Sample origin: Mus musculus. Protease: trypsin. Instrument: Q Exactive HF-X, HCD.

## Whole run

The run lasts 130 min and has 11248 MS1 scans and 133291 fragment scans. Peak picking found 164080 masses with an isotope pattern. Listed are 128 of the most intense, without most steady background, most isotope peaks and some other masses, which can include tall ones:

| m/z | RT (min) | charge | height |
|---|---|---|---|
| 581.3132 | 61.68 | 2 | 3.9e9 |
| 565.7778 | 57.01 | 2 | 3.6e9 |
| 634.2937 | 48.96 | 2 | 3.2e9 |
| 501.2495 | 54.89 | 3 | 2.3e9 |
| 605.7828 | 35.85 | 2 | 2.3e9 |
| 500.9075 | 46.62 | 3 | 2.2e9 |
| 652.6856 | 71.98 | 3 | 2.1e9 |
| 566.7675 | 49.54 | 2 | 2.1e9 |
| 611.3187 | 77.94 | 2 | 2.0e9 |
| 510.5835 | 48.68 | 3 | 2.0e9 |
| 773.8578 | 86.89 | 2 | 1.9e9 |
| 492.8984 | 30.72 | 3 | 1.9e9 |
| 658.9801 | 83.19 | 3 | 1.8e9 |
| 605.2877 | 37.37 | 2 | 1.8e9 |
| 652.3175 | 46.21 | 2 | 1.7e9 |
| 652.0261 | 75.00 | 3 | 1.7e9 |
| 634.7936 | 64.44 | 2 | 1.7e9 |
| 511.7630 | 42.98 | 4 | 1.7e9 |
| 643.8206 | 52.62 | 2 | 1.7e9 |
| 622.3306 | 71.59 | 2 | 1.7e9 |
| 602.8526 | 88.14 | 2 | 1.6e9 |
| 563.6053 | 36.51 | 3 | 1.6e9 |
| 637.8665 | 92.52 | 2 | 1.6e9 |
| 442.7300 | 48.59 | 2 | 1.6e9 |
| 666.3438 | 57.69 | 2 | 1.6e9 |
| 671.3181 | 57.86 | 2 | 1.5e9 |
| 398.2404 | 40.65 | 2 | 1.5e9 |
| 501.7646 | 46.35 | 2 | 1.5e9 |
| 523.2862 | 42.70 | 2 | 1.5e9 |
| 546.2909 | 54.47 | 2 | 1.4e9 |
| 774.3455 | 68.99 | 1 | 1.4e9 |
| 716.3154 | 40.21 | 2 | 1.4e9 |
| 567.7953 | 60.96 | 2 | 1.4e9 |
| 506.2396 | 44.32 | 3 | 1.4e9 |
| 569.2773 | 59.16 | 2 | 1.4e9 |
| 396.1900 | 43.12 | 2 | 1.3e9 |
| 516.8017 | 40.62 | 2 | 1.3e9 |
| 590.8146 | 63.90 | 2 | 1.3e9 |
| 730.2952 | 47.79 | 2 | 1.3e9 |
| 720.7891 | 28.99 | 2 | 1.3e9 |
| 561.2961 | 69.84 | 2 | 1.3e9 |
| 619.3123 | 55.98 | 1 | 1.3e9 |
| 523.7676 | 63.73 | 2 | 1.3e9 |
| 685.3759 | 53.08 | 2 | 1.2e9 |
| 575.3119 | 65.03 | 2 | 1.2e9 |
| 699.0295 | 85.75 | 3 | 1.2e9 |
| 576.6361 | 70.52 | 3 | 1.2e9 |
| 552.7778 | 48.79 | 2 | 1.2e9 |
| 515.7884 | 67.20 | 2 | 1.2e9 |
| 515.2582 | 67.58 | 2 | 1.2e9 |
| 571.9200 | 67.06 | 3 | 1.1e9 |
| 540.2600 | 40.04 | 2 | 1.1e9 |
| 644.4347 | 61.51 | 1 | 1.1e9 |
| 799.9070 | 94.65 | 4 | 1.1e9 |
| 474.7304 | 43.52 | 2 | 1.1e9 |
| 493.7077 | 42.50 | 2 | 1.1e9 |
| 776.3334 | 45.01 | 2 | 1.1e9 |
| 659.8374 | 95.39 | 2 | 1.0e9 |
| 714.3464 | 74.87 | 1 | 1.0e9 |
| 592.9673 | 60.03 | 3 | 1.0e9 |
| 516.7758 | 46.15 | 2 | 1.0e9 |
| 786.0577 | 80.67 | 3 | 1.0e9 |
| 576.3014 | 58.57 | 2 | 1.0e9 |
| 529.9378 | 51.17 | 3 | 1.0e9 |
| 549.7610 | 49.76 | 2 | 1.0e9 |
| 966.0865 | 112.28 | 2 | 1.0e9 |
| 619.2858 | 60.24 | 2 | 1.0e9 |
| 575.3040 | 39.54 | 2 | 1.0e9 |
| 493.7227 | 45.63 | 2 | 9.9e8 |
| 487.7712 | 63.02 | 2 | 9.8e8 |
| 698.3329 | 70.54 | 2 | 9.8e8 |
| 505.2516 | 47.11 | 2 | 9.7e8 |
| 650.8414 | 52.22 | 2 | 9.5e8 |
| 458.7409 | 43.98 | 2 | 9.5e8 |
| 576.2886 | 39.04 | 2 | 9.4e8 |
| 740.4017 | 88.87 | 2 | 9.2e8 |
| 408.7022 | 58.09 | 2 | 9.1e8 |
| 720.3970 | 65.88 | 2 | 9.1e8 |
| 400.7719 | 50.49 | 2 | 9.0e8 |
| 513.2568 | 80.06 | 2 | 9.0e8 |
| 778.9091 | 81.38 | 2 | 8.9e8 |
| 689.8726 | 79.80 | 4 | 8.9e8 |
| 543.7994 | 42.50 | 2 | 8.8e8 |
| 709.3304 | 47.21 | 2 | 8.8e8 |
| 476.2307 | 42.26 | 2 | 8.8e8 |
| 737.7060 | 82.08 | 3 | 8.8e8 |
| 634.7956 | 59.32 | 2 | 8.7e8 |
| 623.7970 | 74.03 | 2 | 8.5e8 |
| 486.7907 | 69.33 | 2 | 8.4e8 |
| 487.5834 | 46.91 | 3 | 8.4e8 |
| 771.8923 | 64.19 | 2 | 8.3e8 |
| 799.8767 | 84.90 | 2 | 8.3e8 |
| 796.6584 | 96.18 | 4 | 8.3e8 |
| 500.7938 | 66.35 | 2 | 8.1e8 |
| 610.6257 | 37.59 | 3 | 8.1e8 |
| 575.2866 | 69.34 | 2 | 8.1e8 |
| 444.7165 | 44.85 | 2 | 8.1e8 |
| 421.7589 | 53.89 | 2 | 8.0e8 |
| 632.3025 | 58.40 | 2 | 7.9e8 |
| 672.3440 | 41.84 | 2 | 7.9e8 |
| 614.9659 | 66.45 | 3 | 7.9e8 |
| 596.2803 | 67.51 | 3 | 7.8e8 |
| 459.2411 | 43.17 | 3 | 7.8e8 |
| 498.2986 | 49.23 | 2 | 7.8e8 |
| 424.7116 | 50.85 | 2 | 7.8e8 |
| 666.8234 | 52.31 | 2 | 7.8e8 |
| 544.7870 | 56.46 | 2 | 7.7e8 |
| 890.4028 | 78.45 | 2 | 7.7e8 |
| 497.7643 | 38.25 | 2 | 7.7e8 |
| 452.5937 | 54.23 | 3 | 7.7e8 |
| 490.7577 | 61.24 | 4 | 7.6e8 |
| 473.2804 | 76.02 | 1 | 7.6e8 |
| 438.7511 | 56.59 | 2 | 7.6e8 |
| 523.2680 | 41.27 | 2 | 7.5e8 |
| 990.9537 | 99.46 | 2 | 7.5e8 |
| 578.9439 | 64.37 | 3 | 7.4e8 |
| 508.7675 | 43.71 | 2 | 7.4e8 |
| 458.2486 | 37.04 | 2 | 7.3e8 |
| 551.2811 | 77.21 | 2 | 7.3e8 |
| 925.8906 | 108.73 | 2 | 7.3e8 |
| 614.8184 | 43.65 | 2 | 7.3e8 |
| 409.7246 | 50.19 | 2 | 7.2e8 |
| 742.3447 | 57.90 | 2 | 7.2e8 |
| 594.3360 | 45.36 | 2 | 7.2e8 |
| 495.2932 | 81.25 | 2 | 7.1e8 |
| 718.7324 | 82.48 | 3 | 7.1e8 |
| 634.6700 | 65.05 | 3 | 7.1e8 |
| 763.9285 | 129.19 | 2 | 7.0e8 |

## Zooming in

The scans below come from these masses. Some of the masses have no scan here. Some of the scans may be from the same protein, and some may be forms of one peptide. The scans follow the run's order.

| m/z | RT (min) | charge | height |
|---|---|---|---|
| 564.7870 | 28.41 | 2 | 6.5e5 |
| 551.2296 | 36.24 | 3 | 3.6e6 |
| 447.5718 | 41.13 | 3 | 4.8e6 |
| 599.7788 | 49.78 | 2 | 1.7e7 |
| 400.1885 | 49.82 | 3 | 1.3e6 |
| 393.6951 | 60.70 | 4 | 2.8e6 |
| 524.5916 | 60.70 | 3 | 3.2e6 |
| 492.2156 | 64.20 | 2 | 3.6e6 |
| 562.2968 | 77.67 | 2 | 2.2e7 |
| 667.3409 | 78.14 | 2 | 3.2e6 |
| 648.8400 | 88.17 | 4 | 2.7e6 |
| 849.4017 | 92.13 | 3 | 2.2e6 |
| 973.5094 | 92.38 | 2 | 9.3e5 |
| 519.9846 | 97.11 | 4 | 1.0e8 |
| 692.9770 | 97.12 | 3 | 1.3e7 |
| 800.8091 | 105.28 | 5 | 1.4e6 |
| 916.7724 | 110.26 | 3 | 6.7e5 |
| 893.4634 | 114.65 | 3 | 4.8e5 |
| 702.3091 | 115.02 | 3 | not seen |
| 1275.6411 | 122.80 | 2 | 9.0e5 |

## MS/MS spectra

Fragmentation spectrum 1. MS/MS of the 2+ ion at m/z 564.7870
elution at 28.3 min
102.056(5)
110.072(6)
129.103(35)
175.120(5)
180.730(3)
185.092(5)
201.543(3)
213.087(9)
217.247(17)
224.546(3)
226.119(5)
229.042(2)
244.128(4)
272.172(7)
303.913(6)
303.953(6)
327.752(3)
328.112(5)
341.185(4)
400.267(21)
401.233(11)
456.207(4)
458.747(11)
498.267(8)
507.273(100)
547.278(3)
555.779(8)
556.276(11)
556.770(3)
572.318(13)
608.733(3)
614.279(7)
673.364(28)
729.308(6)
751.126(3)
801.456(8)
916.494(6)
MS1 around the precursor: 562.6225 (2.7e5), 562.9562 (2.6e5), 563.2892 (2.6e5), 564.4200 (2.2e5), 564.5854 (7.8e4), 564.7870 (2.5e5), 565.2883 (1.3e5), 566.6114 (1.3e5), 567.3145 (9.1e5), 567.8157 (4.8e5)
First choice: DPDKTGDKPR
ID confidence: confident
Source protein: Succinate dehydrogenase [ubiquinone] iron-sulfur subunit, mitochondrial (Sdhb, Q9CQA3)
Peak labels: 175.12: y1, 185.09: a2, 213.09: b2, 244.13: internal-DK, 272.17: y2, 328.11: b3, 341.19: internal-PDK, 400.27: y3, 401.23: y7(2+), 456.21: b4, 458.75: y8(2+), 498.27: y4-NH3, 507.27: y9(2+), 555.78: prec-H2O(2+), 556.28: prec-NH3(2+), 572.32: y5, 614.28: b6, 673.36: y6, 729.31: b7, 801.46: y7, 916.49: y8

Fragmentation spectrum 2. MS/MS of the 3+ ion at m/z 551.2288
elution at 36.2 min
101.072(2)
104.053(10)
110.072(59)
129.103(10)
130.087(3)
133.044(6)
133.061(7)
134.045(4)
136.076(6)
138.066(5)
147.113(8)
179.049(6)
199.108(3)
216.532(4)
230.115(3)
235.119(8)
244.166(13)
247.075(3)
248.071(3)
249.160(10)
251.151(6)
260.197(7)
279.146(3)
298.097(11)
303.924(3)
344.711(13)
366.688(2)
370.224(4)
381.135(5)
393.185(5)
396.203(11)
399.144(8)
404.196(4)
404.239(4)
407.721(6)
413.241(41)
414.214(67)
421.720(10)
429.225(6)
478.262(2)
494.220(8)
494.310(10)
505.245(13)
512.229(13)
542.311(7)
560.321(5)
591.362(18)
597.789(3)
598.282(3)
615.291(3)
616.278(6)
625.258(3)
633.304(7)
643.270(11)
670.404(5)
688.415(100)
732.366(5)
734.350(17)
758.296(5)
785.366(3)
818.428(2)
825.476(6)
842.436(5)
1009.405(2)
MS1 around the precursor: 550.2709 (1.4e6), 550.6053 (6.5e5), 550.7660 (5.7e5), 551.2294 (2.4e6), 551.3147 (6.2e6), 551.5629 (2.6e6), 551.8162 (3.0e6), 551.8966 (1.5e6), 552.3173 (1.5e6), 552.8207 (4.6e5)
First choice: C[Carbamidomethyl]HTIMN[Deamidated]C[Carbamidomethyl]TQTC[Carbamidomethyl]PK
ID confidence: confident
Source protein: Succinate dehydrogenase [ubiquinone] iron-sulfur subunit, mitochondrial (Sdhb, Q9CQA3)
Peak labels: 101.07: immonium Q, 104.05: immonium M, 110.07: immonium H, 129.10: y1-H2O, 130.09: y1-NH3, 133.04: a1, 147.11: y1, 244.17: y2, 298.10: b2, 381.14: b3-H2O, 399.14: b3, 404.20: y3, 494.22: b4-H2O, 505.25: y4, 512.23: b4, 615.29: y5-H2O, 616.28: y5-NH3, 625.26: b5-H2O, 633.30: y5, 643.27: b5, 734.35: y6, 758.30: b6, 1009.41: y8

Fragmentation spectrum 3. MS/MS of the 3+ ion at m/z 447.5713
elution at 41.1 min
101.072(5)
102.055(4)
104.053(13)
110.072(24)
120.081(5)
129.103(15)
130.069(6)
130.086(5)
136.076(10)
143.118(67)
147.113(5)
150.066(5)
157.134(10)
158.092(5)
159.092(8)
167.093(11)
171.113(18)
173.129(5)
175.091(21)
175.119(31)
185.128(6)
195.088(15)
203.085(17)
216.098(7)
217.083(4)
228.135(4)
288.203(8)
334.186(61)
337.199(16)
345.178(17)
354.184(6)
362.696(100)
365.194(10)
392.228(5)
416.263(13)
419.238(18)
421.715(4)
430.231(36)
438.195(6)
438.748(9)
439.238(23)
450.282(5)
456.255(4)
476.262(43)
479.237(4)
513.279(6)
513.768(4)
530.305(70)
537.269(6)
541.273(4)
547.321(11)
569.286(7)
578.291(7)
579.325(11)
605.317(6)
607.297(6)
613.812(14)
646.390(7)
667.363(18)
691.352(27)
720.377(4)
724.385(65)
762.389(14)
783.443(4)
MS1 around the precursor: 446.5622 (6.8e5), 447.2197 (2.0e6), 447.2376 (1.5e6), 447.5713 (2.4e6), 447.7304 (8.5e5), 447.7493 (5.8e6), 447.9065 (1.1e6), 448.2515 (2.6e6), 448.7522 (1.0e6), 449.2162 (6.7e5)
First choice: LAEDGAHVVVSSR via the M+1 peak
ID confidence: fairly confident
Source protein: Dehydrogenase/reductase SDR family member 4 (Dhrs4, Q99LB2)
Peak labels: 102.06: immonium E, 110.07: immonium H, 157.13: a2, 158.09: y1-NH3, 175.12: y1, 185.13: b2, 392.23: y7(2+), 419.24: y8-NH3(2+), 456.26: y9(2+), 513.77: y10(2+), 547.32: y5, 569.29: y11-H2O(2+), 578.29: y11(2+), 613.81: y12(2+), 646.39: y6, 783.44: y7

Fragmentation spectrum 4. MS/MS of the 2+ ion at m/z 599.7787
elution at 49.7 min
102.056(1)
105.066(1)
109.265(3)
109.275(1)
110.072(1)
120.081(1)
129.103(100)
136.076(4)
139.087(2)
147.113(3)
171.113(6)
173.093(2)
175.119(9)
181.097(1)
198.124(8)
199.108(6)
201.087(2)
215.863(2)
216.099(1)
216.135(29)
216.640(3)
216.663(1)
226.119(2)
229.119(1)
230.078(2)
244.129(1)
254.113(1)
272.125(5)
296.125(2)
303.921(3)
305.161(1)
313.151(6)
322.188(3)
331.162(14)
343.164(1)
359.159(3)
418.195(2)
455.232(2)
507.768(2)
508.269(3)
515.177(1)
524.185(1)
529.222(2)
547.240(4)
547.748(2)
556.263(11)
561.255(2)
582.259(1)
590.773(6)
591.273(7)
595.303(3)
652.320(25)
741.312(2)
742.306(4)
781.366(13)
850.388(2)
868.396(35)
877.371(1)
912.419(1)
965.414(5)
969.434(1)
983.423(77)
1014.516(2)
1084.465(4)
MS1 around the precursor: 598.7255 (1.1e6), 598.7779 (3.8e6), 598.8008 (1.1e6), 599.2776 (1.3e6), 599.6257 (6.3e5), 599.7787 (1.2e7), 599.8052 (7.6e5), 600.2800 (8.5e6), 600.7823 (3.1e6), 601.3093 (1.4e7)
First choice: SKDSEGSWFR
ID confidence: confident
Source protein: Protein NipSnap homolog 1 (Nipsnap1, O55125)
Peak labels: 102.06: immonium E, 120.08: immonium F, 175.12: y1, 198.12: b2-H2O, 199.11: b2-NH3, 216.14: b2, 244.13: internal-KD, 305.16: y2-NH3, 313.15: b3-H2O, 322.19: y2, 331.16: b3, 418.20: b4, 508.27: y3, 529.22: b5-H2O, 547.24: b5, 547.75: y9-NH3(2+), 556.26: y9(2+), 590.77: prec-H2O(2+), 591.27: prec-H2O(2+) M+1, 595.30: y4, 652.32: y5, 781.37: y6, 850.39: y7-H2O, 868.40: y7, 877.37: b8, 965.41: y8-H2O, 983.42: y8

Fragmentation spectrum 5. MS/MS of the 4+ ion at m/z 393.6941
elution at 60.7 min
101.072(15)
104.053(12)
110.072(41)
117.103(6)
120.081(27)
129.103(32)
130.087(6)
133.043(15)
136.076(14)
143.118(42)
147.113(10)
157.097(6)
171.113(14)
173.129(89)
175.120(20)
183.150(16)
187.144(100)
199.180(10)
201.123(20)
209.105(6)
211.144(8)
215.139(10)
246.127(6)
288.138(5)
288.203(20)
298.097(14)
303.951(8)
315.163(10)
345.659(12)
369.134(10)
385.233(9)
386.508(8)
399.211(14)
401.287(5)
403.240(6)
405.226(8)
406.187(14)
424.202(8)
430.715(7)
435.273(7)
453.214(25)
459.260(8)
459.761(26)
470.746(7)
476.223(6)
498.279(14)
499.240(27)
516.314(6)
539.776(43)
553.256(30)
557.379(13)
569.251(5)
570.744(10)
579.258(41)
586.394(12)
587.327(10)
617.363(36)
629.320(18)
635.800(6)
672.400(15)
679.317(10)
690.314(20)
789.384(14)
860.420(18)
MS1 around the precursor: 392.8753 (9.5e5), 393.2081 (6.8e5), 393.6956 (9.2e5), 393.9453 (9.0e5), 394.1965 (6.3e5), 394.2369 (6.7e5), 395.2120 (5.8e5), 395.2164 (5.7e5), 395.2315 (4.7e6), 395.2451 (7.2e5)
First choice: TLSLC[Carbamidomethyl]HAVHFC[Carbamidomethyl]AR
ID confidence: confident
Source protein: Small ribosomal subunit protein mS29 (Dap3, Q9ER88)
Peak labels: 110.07: immonium H, 120.08: immonium F, 133.04: immonium C(cam), 143.12: internal-AV-CO, 171.11: internal-AV, 173.13: internal-LS-CO, 175.12: y1, 187.14: a2, 201.12: internal-LS, 209.11: internal-HA, 215.14: b2, 298.10: internal-C[Carbamidomethyl]H, 345.66: y5(2+), 369.13: internal-C[Carbamidomethyl]HA, 386.51: y9(3+), 406.19: y3, 424.20: y10(3+), 430.72: y7(2+), 453.21: y11(3+), 499.24: y8(2+), 553.26: y4, 570.74: y9-NH3(2+), 579.26: y9(2+), 635.80: y10(2+), 679.32: y11(2+), 690.31: y5, 789.38: y6, 860.42: y7

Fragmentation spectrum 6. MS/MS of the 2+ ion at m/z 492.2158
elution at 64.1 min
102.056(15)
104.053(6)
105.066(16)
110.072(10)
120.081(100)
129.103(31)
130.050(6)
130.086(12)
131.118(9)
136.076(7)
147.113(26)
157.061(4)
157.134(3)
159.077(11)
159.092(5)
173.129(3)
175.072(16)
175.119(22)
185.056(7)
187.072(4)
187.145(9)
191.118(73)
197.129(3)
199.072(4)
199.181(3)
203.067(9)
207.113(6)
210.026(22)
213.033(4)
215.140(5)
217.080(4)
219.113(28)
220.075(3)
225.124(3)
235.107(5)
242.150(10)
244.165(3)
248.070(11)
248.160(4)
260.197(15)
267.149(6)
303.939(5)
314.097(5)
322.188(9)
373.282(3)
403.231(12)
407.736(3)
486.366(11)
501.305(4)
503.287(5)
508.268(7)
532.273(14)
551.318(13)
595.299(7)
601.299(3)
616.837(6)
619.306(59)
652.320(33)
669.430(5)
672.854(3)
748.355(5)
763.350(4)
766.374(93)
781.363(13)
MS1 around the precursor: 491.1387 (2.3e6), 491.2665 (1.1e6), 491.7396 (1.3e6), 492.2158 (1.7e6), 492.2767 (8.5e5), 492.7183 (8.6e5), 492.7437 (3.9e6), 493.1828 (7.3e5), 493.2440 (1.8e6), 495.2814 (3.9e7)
Compared with scan 4, this peptide measures about 215.13 Da lighter. The peaks in common include scan 4's y1, y2, y3, y4, y5 and y6. Moved by the same mass: that scan's b4 to 203.07 (b2 here).
First choice: DSEGSWFR
ID confidence: confident
Source protein: Protein NipSnap homolog 1 (Nipsnap1, O55125)
Peak labels: 102.06: immonium E, 120.08: immonium F, 159.09: immonium W, 175.07: a2, 175.12: y1, 185.06: b2-H2O, 203.07: b2, 314.10: b3-H2O, 322.19: y2, 508.27: y3, 595.30: y4, 652.32: y5, 763.35: y6-H2O, 781.36: y6
Likely also present: AFFSEVER (2+), giving 219.11: b2, 403.23: y3, 532.27: y4, 619.31: y5, 766.37: y6

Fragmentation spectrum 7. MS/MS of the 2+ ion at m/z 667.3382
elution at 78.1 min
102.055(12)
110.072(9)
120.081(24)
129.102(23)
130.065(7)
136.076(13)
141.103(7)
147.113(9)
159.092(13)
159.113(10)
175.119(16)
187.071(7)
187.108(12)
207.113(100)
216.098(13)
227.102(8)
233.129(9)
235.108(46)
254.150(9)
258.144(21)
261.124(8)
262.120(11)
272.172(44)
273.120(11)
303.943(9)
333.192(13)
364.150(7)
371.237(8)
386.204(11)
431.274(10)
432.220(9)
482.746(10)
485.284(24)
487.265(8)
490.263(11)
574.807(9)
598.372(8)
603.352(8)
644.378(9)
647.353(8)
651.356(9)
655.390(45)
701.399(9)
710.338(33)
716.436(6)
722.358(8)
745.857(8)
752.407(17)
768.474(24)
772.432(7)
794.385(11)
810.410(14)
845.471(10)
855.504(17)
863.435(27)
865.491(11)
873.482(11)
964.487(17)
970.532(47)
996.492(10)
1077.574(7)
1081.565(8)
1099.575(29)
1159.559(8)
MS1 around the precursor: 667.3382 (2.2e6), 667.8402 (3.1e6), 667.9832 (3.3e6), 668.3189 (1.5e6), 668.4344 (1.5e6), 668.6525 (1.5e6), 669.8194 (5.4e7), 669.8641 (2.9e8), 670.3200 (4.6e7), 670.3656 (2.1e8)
First choice: SFEN[Deamidated]SLGINVPR
ID confidence: confident
Source protein: UTP--glucose-1-phosphate uridylyltransferase (Ugp2, Q91ZJ5)
Peak labels: 102.06: immonium E, 120.08: immonium F, 175.12: y1, 207.11: a2, 235.11: b2, 258.14: internal-SLG, 272.17: y2, 364.15: b3, 371.24: y3, 485.28: y4, 598.37: y5, 655.39: y6, 768.47: y7, 855.50: y8, 970.53: y9, 1081.57: y10-H2O, 1099.58: y10, 1159.56: b11

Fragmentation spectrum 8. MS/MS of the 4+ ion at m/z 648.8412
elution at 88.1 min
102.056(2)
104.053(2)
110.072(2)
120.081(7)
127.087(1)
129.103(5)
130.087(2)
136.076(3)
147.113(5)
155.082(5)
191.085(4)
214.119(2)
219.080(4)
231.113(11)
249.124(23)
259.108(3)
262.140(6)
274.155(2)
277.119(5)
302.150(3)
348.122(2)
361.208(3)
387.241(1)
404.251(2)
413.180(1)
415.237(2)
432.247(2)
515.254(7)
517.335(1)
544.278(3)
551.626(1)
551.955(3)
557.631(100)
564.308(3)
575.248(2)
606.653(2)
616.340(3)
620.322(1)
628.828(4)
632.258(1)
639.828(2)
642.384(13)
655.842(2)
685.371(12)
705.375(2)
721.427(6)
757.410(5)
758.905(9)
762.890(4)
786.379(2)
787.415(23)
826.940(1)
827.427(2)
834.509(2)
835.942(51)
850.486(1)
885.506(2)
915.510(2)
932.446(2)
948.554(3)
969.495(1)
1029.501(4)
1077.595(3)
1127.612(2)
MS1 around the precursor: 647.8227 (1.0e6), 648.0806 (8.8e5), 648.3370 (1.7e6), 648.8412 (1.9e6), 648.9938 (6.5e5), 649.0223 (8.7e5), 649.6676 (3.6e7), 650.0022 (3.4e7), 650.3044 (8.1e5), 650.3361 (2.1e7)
First choice: VLM[Oxidation]EREFPGFLENQKDPLAVDK via the M+1 peak
ID confidence: leaning
Close rivals: VLMEREFP[Oxidation]GFLENQKDPLAVDK via the M+1 peak - doubtful
The fragments leave the site open.
Source protein: Protein S100-A10 (S100a10, P08207)
Peak labels, taking the likeliest candidate: 102.06: immonium E, 104.05: immonium M, 120.08: immonium F, 127.09: internal-PG-CO, 129.10: y1-H2O, 130.09: y1-NH3, 147.11: y1, 155.08: internal-PG, 249.12: internal-EF-CO, 259.11: internal-EF-H2O, 262.14: y2, 277.12: internal-EF, 302.15: internal-FPG, 361.21: y3, 415.24: internal-PGFL, 432.25: y4, 544.28: internal-PGFLE, 557.63: y15(3+), 564.31: y10(2+), 606.65: y16(3+), 628.83: y11(2+), 642.38: y6, 685.37: y12(2+), 757.41: y7, 758.91: y13(2+), 787.42: y14(2+), 826.94: y15-H2O(2+), 827.43: y15-NH3(2+), 835.94: y15(2+), 885.51: y8, 1127.61: y10

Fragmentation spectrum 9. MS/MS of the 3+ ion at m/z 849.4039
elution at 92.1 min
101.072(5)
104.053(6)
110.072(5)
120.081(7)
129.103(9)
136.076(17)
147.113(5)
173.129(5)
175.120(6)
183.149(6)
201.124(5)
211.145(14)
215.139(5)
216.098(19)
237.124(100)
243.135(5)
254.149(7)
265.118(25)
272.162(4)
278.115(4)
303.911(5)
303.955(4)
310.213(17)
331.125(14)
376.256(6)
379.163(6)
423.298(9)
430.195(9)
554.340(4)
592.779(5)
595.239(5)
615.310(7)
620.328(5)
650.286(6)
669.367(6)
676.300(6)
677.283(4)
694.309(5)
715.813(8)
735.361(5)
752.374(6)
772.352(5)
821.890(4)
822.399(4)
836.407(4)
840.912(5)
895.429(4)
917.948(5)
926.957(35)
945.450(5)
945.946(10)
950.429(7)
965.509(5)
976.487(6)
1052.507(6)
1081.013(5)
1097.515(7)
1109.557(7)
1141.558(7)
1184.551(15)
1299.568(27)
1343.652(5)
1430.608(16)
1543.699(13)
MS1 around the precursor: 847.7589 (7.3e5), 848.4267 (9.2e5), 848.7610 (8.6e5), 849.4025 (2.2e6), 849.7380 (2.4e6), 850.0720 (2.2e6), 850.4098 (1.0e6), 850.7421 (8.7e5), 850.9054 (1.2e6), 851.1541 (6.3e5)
First choice: TYNTDVPLVLMN[Deamidated]SFNTDEDTKK
ID confidence: confident
Source protein: UTP--glucose-1-phosphate uridylyltransferase (Ugp2, Q91ZJ5)
Peak labels: 104.05: immonium M, 120.08: immonium F, 129.10: y1-H2O, 136.08: immonium Y, 147.11: y1, 183.15: internal-PL-CO, 211.15: internal-PL, 216.10: internal-NT, 237.12: a2, 265.12: b2, 278.12: internal-YN, 310.21: internal-VPL, 331.13: internal-NTD, 376.26: y3, 379.16: b3, 423.30: internal-PLVL, 430.20: internal-NTDV, 554.34: internal-PLVLM, 592.78: y10(2+), 595.24: b5, 620.33: y5, 650.29: y11(2+), 669.37: internal-PLVLMN[Deamidated], 676.30: b6-H2O, 677.28: b6-NH3, 694.31: b6, 715.81: y12(2+), 735.36: y6, 772.35: y13(2+), 821.89: y14(2+), 822.40: y14(2+) M+1, 836.41: y7, 917.95: y16-H2O(2+), 926.96: y16(2+), 950.43: y8, 976.49: y17(2+), 1097.52: y9, 1141.56: y20(2+), 1184.55: y10, 1299.57: y11, 1430.61: y12, 1543.70: y13

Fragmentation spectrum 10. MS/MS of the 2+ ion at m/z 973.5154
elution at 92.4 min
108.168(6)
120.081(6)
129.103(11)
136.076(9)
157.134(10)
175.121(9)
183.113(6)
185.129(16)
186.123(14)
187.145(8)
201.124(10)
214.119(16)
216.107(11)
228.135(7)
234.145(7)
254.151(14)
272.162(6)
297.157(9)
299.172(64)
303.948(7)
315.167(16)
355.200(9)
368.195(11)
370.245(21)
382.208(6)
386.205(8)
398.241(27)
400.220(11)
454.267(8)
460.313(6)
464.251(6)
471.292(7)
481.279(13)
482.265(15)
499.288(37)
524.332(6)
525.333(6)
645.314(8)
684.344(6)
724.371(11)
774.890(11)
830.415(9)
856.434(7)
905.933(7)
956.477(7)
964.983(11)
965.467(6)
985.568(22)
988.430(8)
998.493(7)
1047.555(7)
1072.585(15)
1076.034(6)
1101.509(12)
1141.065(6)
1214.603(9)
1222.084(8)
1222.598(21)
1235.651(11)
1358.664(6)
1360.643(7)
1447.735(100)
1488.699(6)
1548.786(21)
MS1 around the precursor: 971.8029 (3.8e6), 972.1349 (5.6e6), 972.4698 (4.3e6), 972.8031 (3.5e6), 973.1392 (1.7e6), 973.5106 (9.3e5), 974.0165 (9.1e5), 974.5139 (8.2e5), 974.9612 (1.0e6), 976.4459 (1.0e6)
First choice: ALNVTPDYSPEAEVLLSK
ID confidence: confident
Source protein: Tetratricopeptide repeat protein 5 (Ttc5, Q99LG4)
Peak labels: 129.10: y1-H2O, 136.08: immonium Y, 157.13: a2, 183.11: internal-VT-H2O, 185.13: b2, 186.12: internal-NV-CO, 201.12: internal-VT, 214.12: internal-NV, 228.14: internal-LN, 234.15: y2, 297.16: internal-NVT-H2O, 299.17: b3, 315.17: internal-NVT, 370.25: a4, 398.24: b4, 460.31: y4, 471.29: a5, 481.28: b5-H2O, 482.27: b5-NH3, 499.29: b5, 724.37: y13(2+), 774.89: y14(2+), 1072.59: y10, 1235.65: y11, 1447.74: y13, 1548.79: y14

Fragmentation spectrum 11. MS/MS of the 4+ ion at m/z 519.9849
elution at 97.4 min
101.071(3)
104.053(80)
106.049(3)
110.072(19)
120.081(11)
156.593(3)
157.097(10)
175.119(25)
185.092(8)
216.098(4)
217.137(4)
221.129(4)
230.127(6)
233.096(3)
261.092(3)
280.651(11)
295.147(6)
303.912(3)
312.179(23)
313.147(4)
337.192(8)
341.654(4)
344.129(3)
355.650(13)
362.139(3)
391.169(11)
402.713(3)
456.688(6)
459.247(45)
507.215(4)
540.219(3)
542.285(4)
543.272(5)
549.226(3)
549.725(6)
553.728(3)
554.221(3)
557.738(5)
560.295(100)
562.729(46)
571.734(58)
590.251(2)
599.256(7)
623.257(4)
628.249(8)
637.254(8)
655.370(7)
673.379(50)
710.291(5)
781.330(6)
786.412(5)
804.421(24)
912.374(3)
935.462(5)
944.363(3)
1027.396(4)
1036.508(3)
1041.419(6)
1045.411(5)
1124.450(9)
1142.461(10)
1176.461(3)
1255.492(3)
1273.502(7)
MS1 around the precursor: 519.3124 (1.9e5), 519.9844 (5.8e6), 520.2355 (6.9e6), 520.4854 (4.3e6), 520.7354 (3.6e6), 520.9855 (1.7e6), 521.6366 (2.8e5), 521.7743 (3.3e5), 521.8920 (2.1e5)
First choice: PSQMEHAMETMMLTFHR
ID confidence: confident
Source protein: Protein S100-A10 (S100a10, P08207)
Peak labels: 101.07: immonium Q, 104.05: immonium M, 110.07: immonium H, 120.08: immonium F, 156.59: y2(2+), 157.10: a2, 175.12: y1, 185.09: b2, 216.10: internal-SQ, 230.13: y3(2+), 233.10: internal-TM, 261.09: internal-ME, 280.65: y4(2+), 312.18: y2, 313.15: b3, 337.19: y5(2+), 344.13: internal-MET-H2O, 355.65: b6(2+), 362.14: internal-MET, 391.17: b7(2+), 402.71: y6(2+), 456.69: b8(2+), 459.25: y3, 542.29: y4-H2O, 543.27: y4-NH3, 560.30: y4, 562.73: b10-H2O(2+), 571.73: b10(2+), 628.25: b11-H2O(2+), 637.25: b11(2+), 655.37: y5-H2O, 673.38: y5, 710.29: b6, 781.33: b7, 786.41: y6-H2O, 804.42: y6, 912.37: b8, 935.46: y7, 1036.51: y8, 1041.42: b9, 1124.45: b10-H2O, 1142.46: b10, 1255.49: b11-H2O, 1273.50: b11

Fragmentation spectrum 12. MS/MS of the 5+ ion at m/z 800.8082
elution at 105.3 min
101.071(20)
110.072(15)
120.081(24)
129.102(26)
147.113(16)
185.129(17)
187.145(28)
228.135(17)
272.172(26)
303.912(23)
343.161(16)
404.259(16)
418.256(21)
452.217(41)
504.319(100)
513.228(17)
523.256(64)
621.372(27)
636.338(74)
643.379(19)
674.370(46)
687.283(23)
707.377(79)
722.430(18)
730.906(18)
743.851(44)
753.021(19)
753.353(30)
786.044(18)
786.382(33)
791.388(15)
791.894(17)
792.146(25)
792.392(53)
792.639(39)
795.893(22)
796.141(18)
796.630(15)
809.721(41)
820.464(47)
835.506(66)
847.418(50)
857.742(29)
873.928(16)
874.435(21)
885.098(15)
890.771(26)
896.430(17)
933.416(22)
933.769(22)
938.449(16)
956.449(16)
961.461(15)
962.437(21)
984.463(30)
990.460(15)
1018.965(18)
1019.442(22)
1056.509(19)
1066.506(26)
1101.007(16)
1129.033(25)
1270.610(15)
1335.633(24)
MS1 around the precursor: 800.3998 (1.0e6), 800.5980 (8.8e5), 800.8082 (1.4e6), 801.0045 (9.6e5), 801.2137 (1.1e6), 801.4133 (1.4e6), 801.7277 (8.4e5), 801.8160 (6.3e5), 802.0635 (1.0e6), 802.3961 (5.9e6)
First choice: TIKHELLPSVNDIIAVGPTHFYATNDHYFSDPFLK
ID confidence: fairly confident
Source protein: Serum paraoxonase/arylesterase 2 (Pon2, Q62086)
Peak labels: 110.07: immonium H, 120.08: immonium F, 129.10: y1-H2O, 147.11: y1, 187.15: a2, 228.14: internal-AVG, 343.16: internal-NDI, 418.26: b7(2+), 504.32: y4, 513.23: internal-PSVND, 674.37: b12(2+), 722.43: b6, 730.91: b13(2+), 753.02: y19(3+), 753.35: y19(3+) M+1, 786.04: y20(3+), 786.38: y20(3+) M+1, 809.72: y21(3+), 835.51: b7, 847.42: y22(3+), 885.10: y23(3+), 961.46: y25(3+), 1129.03: y19(2+), 1270.61: y22(2+)

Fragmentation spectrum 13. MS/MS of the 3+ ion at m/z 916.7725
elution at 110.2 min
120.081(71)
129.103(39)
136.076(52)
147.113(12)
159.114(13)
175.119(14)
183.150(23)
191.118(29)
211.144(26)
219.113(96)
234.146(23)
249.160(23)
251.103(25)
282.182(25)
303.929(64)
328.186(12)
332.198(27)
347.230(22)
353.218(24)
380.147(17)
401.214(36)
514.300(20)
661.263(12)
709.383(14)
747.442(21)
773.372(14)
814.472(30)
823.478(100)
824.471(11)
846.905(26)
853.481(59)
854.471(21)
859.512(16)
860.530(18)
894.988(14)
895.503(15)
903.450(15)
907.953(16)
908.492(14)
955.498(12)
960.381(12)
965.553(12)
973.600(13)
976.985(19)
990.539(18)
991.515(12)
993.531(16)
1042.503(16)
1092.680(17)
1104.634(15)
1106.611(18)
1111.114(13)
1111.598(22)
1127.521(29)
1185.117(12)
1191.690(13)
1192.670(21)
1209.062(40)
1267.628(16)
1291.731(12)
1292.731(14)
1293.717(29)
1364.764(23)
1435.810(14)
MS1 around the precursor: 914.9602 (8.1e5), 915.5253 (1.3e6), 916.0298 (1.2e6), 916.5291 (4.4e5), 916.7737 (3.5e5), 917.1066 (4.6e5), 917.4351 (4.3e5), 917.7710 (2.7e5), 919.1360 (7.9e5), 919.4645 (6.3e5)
First choice: FAIYGDEFIFYDYNHPLELPER
ID confidence: confident
Source protein: EEF1A lysine methyltransferase 1 (Eef1akmt1, Q9CY45)
Peak labels: 120.08: immonium F, 136.08: immonium Y, 175.12: y1, 191.12: a2, 219.11: b2, 332.20: b3, 401.21: y3, 514.30: y4, 773.37: y12(2+), 846.91: y13(2+), 853.48: y7, 903.45: y14(2+), 976.99: y15(2+), 990.54: y8, 1127.52: y18(2+), 1209.06: y19(2+)

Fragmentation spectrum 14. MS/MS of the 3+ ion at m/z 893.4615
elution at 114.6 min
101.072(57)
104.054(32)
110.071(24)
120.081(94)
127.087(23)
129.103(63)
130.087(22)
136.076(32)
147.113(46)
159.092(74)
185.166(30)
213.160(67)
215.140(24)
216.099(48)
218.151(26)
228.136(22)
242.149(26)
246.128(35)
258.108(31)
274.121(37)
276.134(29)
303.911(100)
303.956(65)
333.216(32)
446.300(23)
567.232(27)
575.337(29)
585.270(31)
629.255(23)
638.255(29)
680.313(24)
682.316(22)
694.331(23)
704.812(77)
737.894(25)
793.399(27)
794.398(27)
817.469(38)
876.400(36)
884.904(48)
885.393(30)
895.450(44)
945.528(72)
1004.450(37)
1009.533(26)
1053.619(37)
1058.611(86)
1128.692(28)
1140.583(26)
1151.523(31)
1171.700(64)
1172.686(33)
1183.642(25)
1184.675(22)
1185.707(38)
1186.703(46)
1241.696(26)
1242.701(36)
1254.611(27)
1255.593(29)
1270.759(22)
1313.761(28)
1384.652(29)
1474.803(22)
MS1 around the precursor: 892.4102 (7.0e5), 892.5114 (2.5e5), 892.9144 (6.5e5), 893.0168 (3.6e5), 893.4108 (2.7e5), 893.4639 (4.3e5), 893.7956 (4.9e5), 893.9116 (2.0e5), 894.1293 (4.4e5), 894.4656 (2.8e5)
First choice: KAMSQDGASQFQEVILQELELSVK
ID confidence: confident
Source protein: UTP--glucose-1-phosphate uridylyltransferase (Ugp2, Q91ZJ5)
Peak labels: 101.07: immonium Q, 104.05: immonium M, 120.08: immonium F, 129.10: y1-H2O, 130.09: y1-NH3, 147.11: y1, 215.14: y4-NH3(2+), 216.10: internal-GAS, 333.22: y3, 446.30: y4, 575.34: y5, 704.81: b13(2+), 817.47: y7, 876.40: b9, 945.53: y8, 1004.45: b10, 1009.53: y18(2+), 1058.61: y9, 1151.52: b11, 1171.70: y10, 1270.76: y11

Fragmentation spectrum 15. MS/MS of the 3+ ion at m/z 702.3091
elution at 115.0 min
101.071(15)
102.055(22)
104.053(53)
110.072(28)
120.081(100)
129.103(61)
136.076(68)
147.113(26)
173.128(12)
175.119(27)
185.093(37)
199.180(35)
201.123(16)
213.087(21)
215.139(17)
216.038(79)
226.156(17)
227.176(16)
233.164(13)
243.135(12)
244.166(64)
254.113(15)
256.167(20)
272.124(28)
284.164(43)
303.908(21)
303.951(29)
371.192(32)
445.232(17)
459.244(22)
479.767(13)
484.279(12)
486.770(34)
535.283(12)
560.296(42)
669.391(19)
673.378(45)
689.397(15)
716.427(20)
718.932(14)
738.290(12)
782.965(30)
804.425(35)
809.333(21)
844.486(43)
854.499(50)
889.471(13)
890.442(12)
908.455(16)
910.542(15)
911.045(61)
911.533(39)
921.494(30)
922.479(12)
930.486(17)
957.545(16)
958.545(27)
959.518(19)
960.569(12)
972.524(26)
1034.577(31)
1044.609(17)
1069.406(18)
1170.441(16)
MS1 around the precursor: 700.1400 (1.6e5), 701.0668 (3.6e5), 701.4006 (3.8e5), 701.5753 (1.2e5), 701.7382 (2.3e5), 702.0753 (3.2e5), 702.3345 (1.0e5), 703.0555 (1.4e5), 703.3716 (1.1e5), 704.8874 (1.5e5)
First choice: [Formyl]-PSQMEHAMETMMLTFHR
ID confidence: doubtful
Source protein: Protein S100-A10 (S100a10, P08207), if the peptide is right
Peak labels: 101.07: immonium Q, 102.06: immonium E, 104.05: immonium M, 110.07: immonium H, 120.08: immonium F, 175.12: y1, 185.09: a2, 213.09: b2, 459.24: y3, 560.30: y4, 673.38: y5, 738.29: b6, 804.43: y6, 809.33: b7, 1069.41: b9, 1170.44: b10

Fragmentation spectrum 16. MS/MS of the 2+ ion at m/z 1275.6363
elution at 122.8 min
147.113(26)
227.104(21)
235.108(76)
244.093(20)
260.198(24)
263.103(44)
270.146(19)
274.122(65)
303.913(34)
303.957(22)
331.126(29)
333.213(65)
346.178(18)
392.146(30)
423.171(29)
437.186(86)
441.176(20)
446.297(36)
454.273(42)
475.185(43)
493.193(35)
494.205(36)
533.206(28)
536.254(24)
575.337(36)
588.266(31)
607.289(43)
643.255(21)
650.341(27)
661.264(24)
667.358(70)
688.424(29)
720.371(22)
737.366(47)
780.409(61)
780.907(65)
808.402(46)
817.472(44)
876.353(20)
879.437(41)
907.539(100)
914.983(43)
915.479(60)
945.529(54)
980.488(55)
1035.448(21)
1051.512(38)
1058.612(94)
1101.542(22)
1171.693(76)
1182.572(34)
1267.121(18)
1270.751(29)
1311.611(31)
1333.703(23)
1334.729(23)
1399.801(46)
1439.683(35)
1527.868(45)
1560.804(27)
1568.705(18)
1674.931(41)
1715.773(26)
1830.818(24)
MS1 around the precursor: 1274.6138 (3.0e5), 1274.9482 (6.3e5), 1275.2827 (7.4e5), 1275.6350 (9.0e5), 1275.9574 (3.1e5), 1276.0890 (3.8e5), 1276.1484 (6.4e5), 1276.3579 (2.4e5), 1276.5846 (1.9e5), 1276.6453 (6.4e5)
Compared with scan 14, the neutral mass is about 128.10 Da lighter. The peaks in common include scan 14's y3, y4, y5, y7, y8, y9, y10 and y11. Moved by the same mass: that scan's b10 to 876.35 (b9 here).
First choice: AMSQDGASQFQEVILQELELSVK
ID confidence: fairly confident
Source protein: UTP--glucose-1-phosphate uridylyltransferase (Ugp2, Q91ZJ5)
Peak labels: 147.11: y1, 244.09: internal-DGA, 331.13: internal-SQD, 333.21: y3, 446.30: y4, 533.21: b5, 575.34: y5, 643.26: b7-H2O, 661.26: b7, 688.42: y6, 817.47: y7, 876.35: b9, 945.53: y8, 1058.61: y9, 1171.69: y10, 1267.12: prec-NH3(2+), 1270.75: y11, 1399.80: y12, 1527.87: y13, 1674.93: y14
Likely also present: LC[Carbamidomethyl]YVALDFEQEMATAASSSSLEK (2+), giving 274.12: b2, 437.19: b3, 536.25: b4, 607.29: b5, 720.37: b6, 737.37: y7, 808.40: y8, 879.44: y9, 980.49: y10, 1182.57: y12, 1311.61: y13, 1568.71: y15, 1715.77: y16, 1830.82: y17

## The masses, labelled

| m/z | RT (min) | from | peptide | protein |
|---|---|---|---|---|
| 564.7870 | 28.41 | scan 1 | DPDKTGDKPR | Sdhb |
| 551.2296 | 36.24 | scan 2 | C[Carbamidomethyl]HTIMN[Deamidated]C[Carbamidomethyl]TQTC[Carbamidomethyl]PK | Sdhb |
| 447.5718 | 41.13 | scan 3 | LAEDGAHVVVSSR via the M+1 peak | Dhrs4 |
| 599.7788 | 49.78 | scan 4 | SKDSEGSWFR | Nipsnap1 |
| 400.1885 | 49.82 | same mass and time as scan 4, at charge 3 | SKDSEGSWFR | Nipsnap1 |
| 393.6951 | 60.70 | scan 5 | TLSLC[Carbamidomethyl]HAVHFC[Carbamidomethyl]AR | Dap3 |
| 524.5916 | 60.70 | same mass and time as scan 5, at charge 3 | TLSLC[Carbamidomethyl]HAVHFC[Carbamidomethyl]AR | Dap3 |
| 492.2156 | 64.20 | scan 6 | DSEGSWFR | Nipsnap1 |
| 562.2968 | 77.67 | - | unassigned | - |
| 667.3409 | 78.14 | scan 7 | SFEN[Deamidated]SLGINVPR | Ugp2 |
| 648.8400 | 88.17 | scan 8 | VLM[Oxidation]EREFPGFLENQKDPLAVDK via the M+1 peak (site uncertain) | S100a10 |
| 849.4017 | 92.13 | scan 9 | TYNTDVPLVLMN[Deamidated]SFNTDEDTKK | Ugp2 |
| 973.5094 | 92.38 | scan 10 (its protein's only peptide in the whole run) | ALNVTPDYSPEAEVLLSK | Ttc5 (rests on one peptide) |
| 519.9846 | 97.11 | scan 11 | PSQMEHAMETMMLTFHR | S100a10 |
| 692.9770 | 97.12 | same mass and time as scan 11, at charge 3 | PSQMEHAMETMMLTFHR | S100a10 |
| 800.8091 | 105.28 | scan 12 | TIKHELLPSVNDIIAVGPTHFYATNDHYFSDPFLK | Pon2 |
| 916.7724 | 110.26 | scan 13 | FAIYGDEFIFYDYNHPLELPER | Eef1akmt1 |
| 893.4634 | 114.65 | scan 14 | KAMSQDGASQFQEVILQELELSVK | Ugp2 |
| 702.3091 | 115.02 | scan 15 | [Formyl]-PSQMEHAMETMMLTFHR (only a guess) | S100a10, if the peptide is right |
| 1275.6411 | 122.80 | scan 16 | AMSQDGASQFQEVILQELELSVK | Ugp2 |

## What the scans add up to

- Scans 1 and 2: 2 peptides of Succinate dehydrogenase [ubiquinone] iron-sulfur subunit, mitochondrial (Sdhb, Q9CQA3). These scans cover residues 50-59 and 245-257 of its 282 residues.
- Scans 4 and 6: 2 peptides of Protein NipSnap homolog 1 (Nipsnap1, O55125). These scans cover residues 36-45 of its 284 residues.
- Scans 7, 9, 14 and 16: 4 peptides of UTP--glucose-1-phosphate uridylyltransferase (Ugp2, Q91ZJ5). These scans cover residues 10-33, 152-173 and 378-389 of its 508 residues.
- Scans 8 and 11: 2 peptides of Protein S100-A10 (S100a10, P08207). These scans cover residues 2-18 and 33-54 of its 97 residues. Scan 15 may belong here too.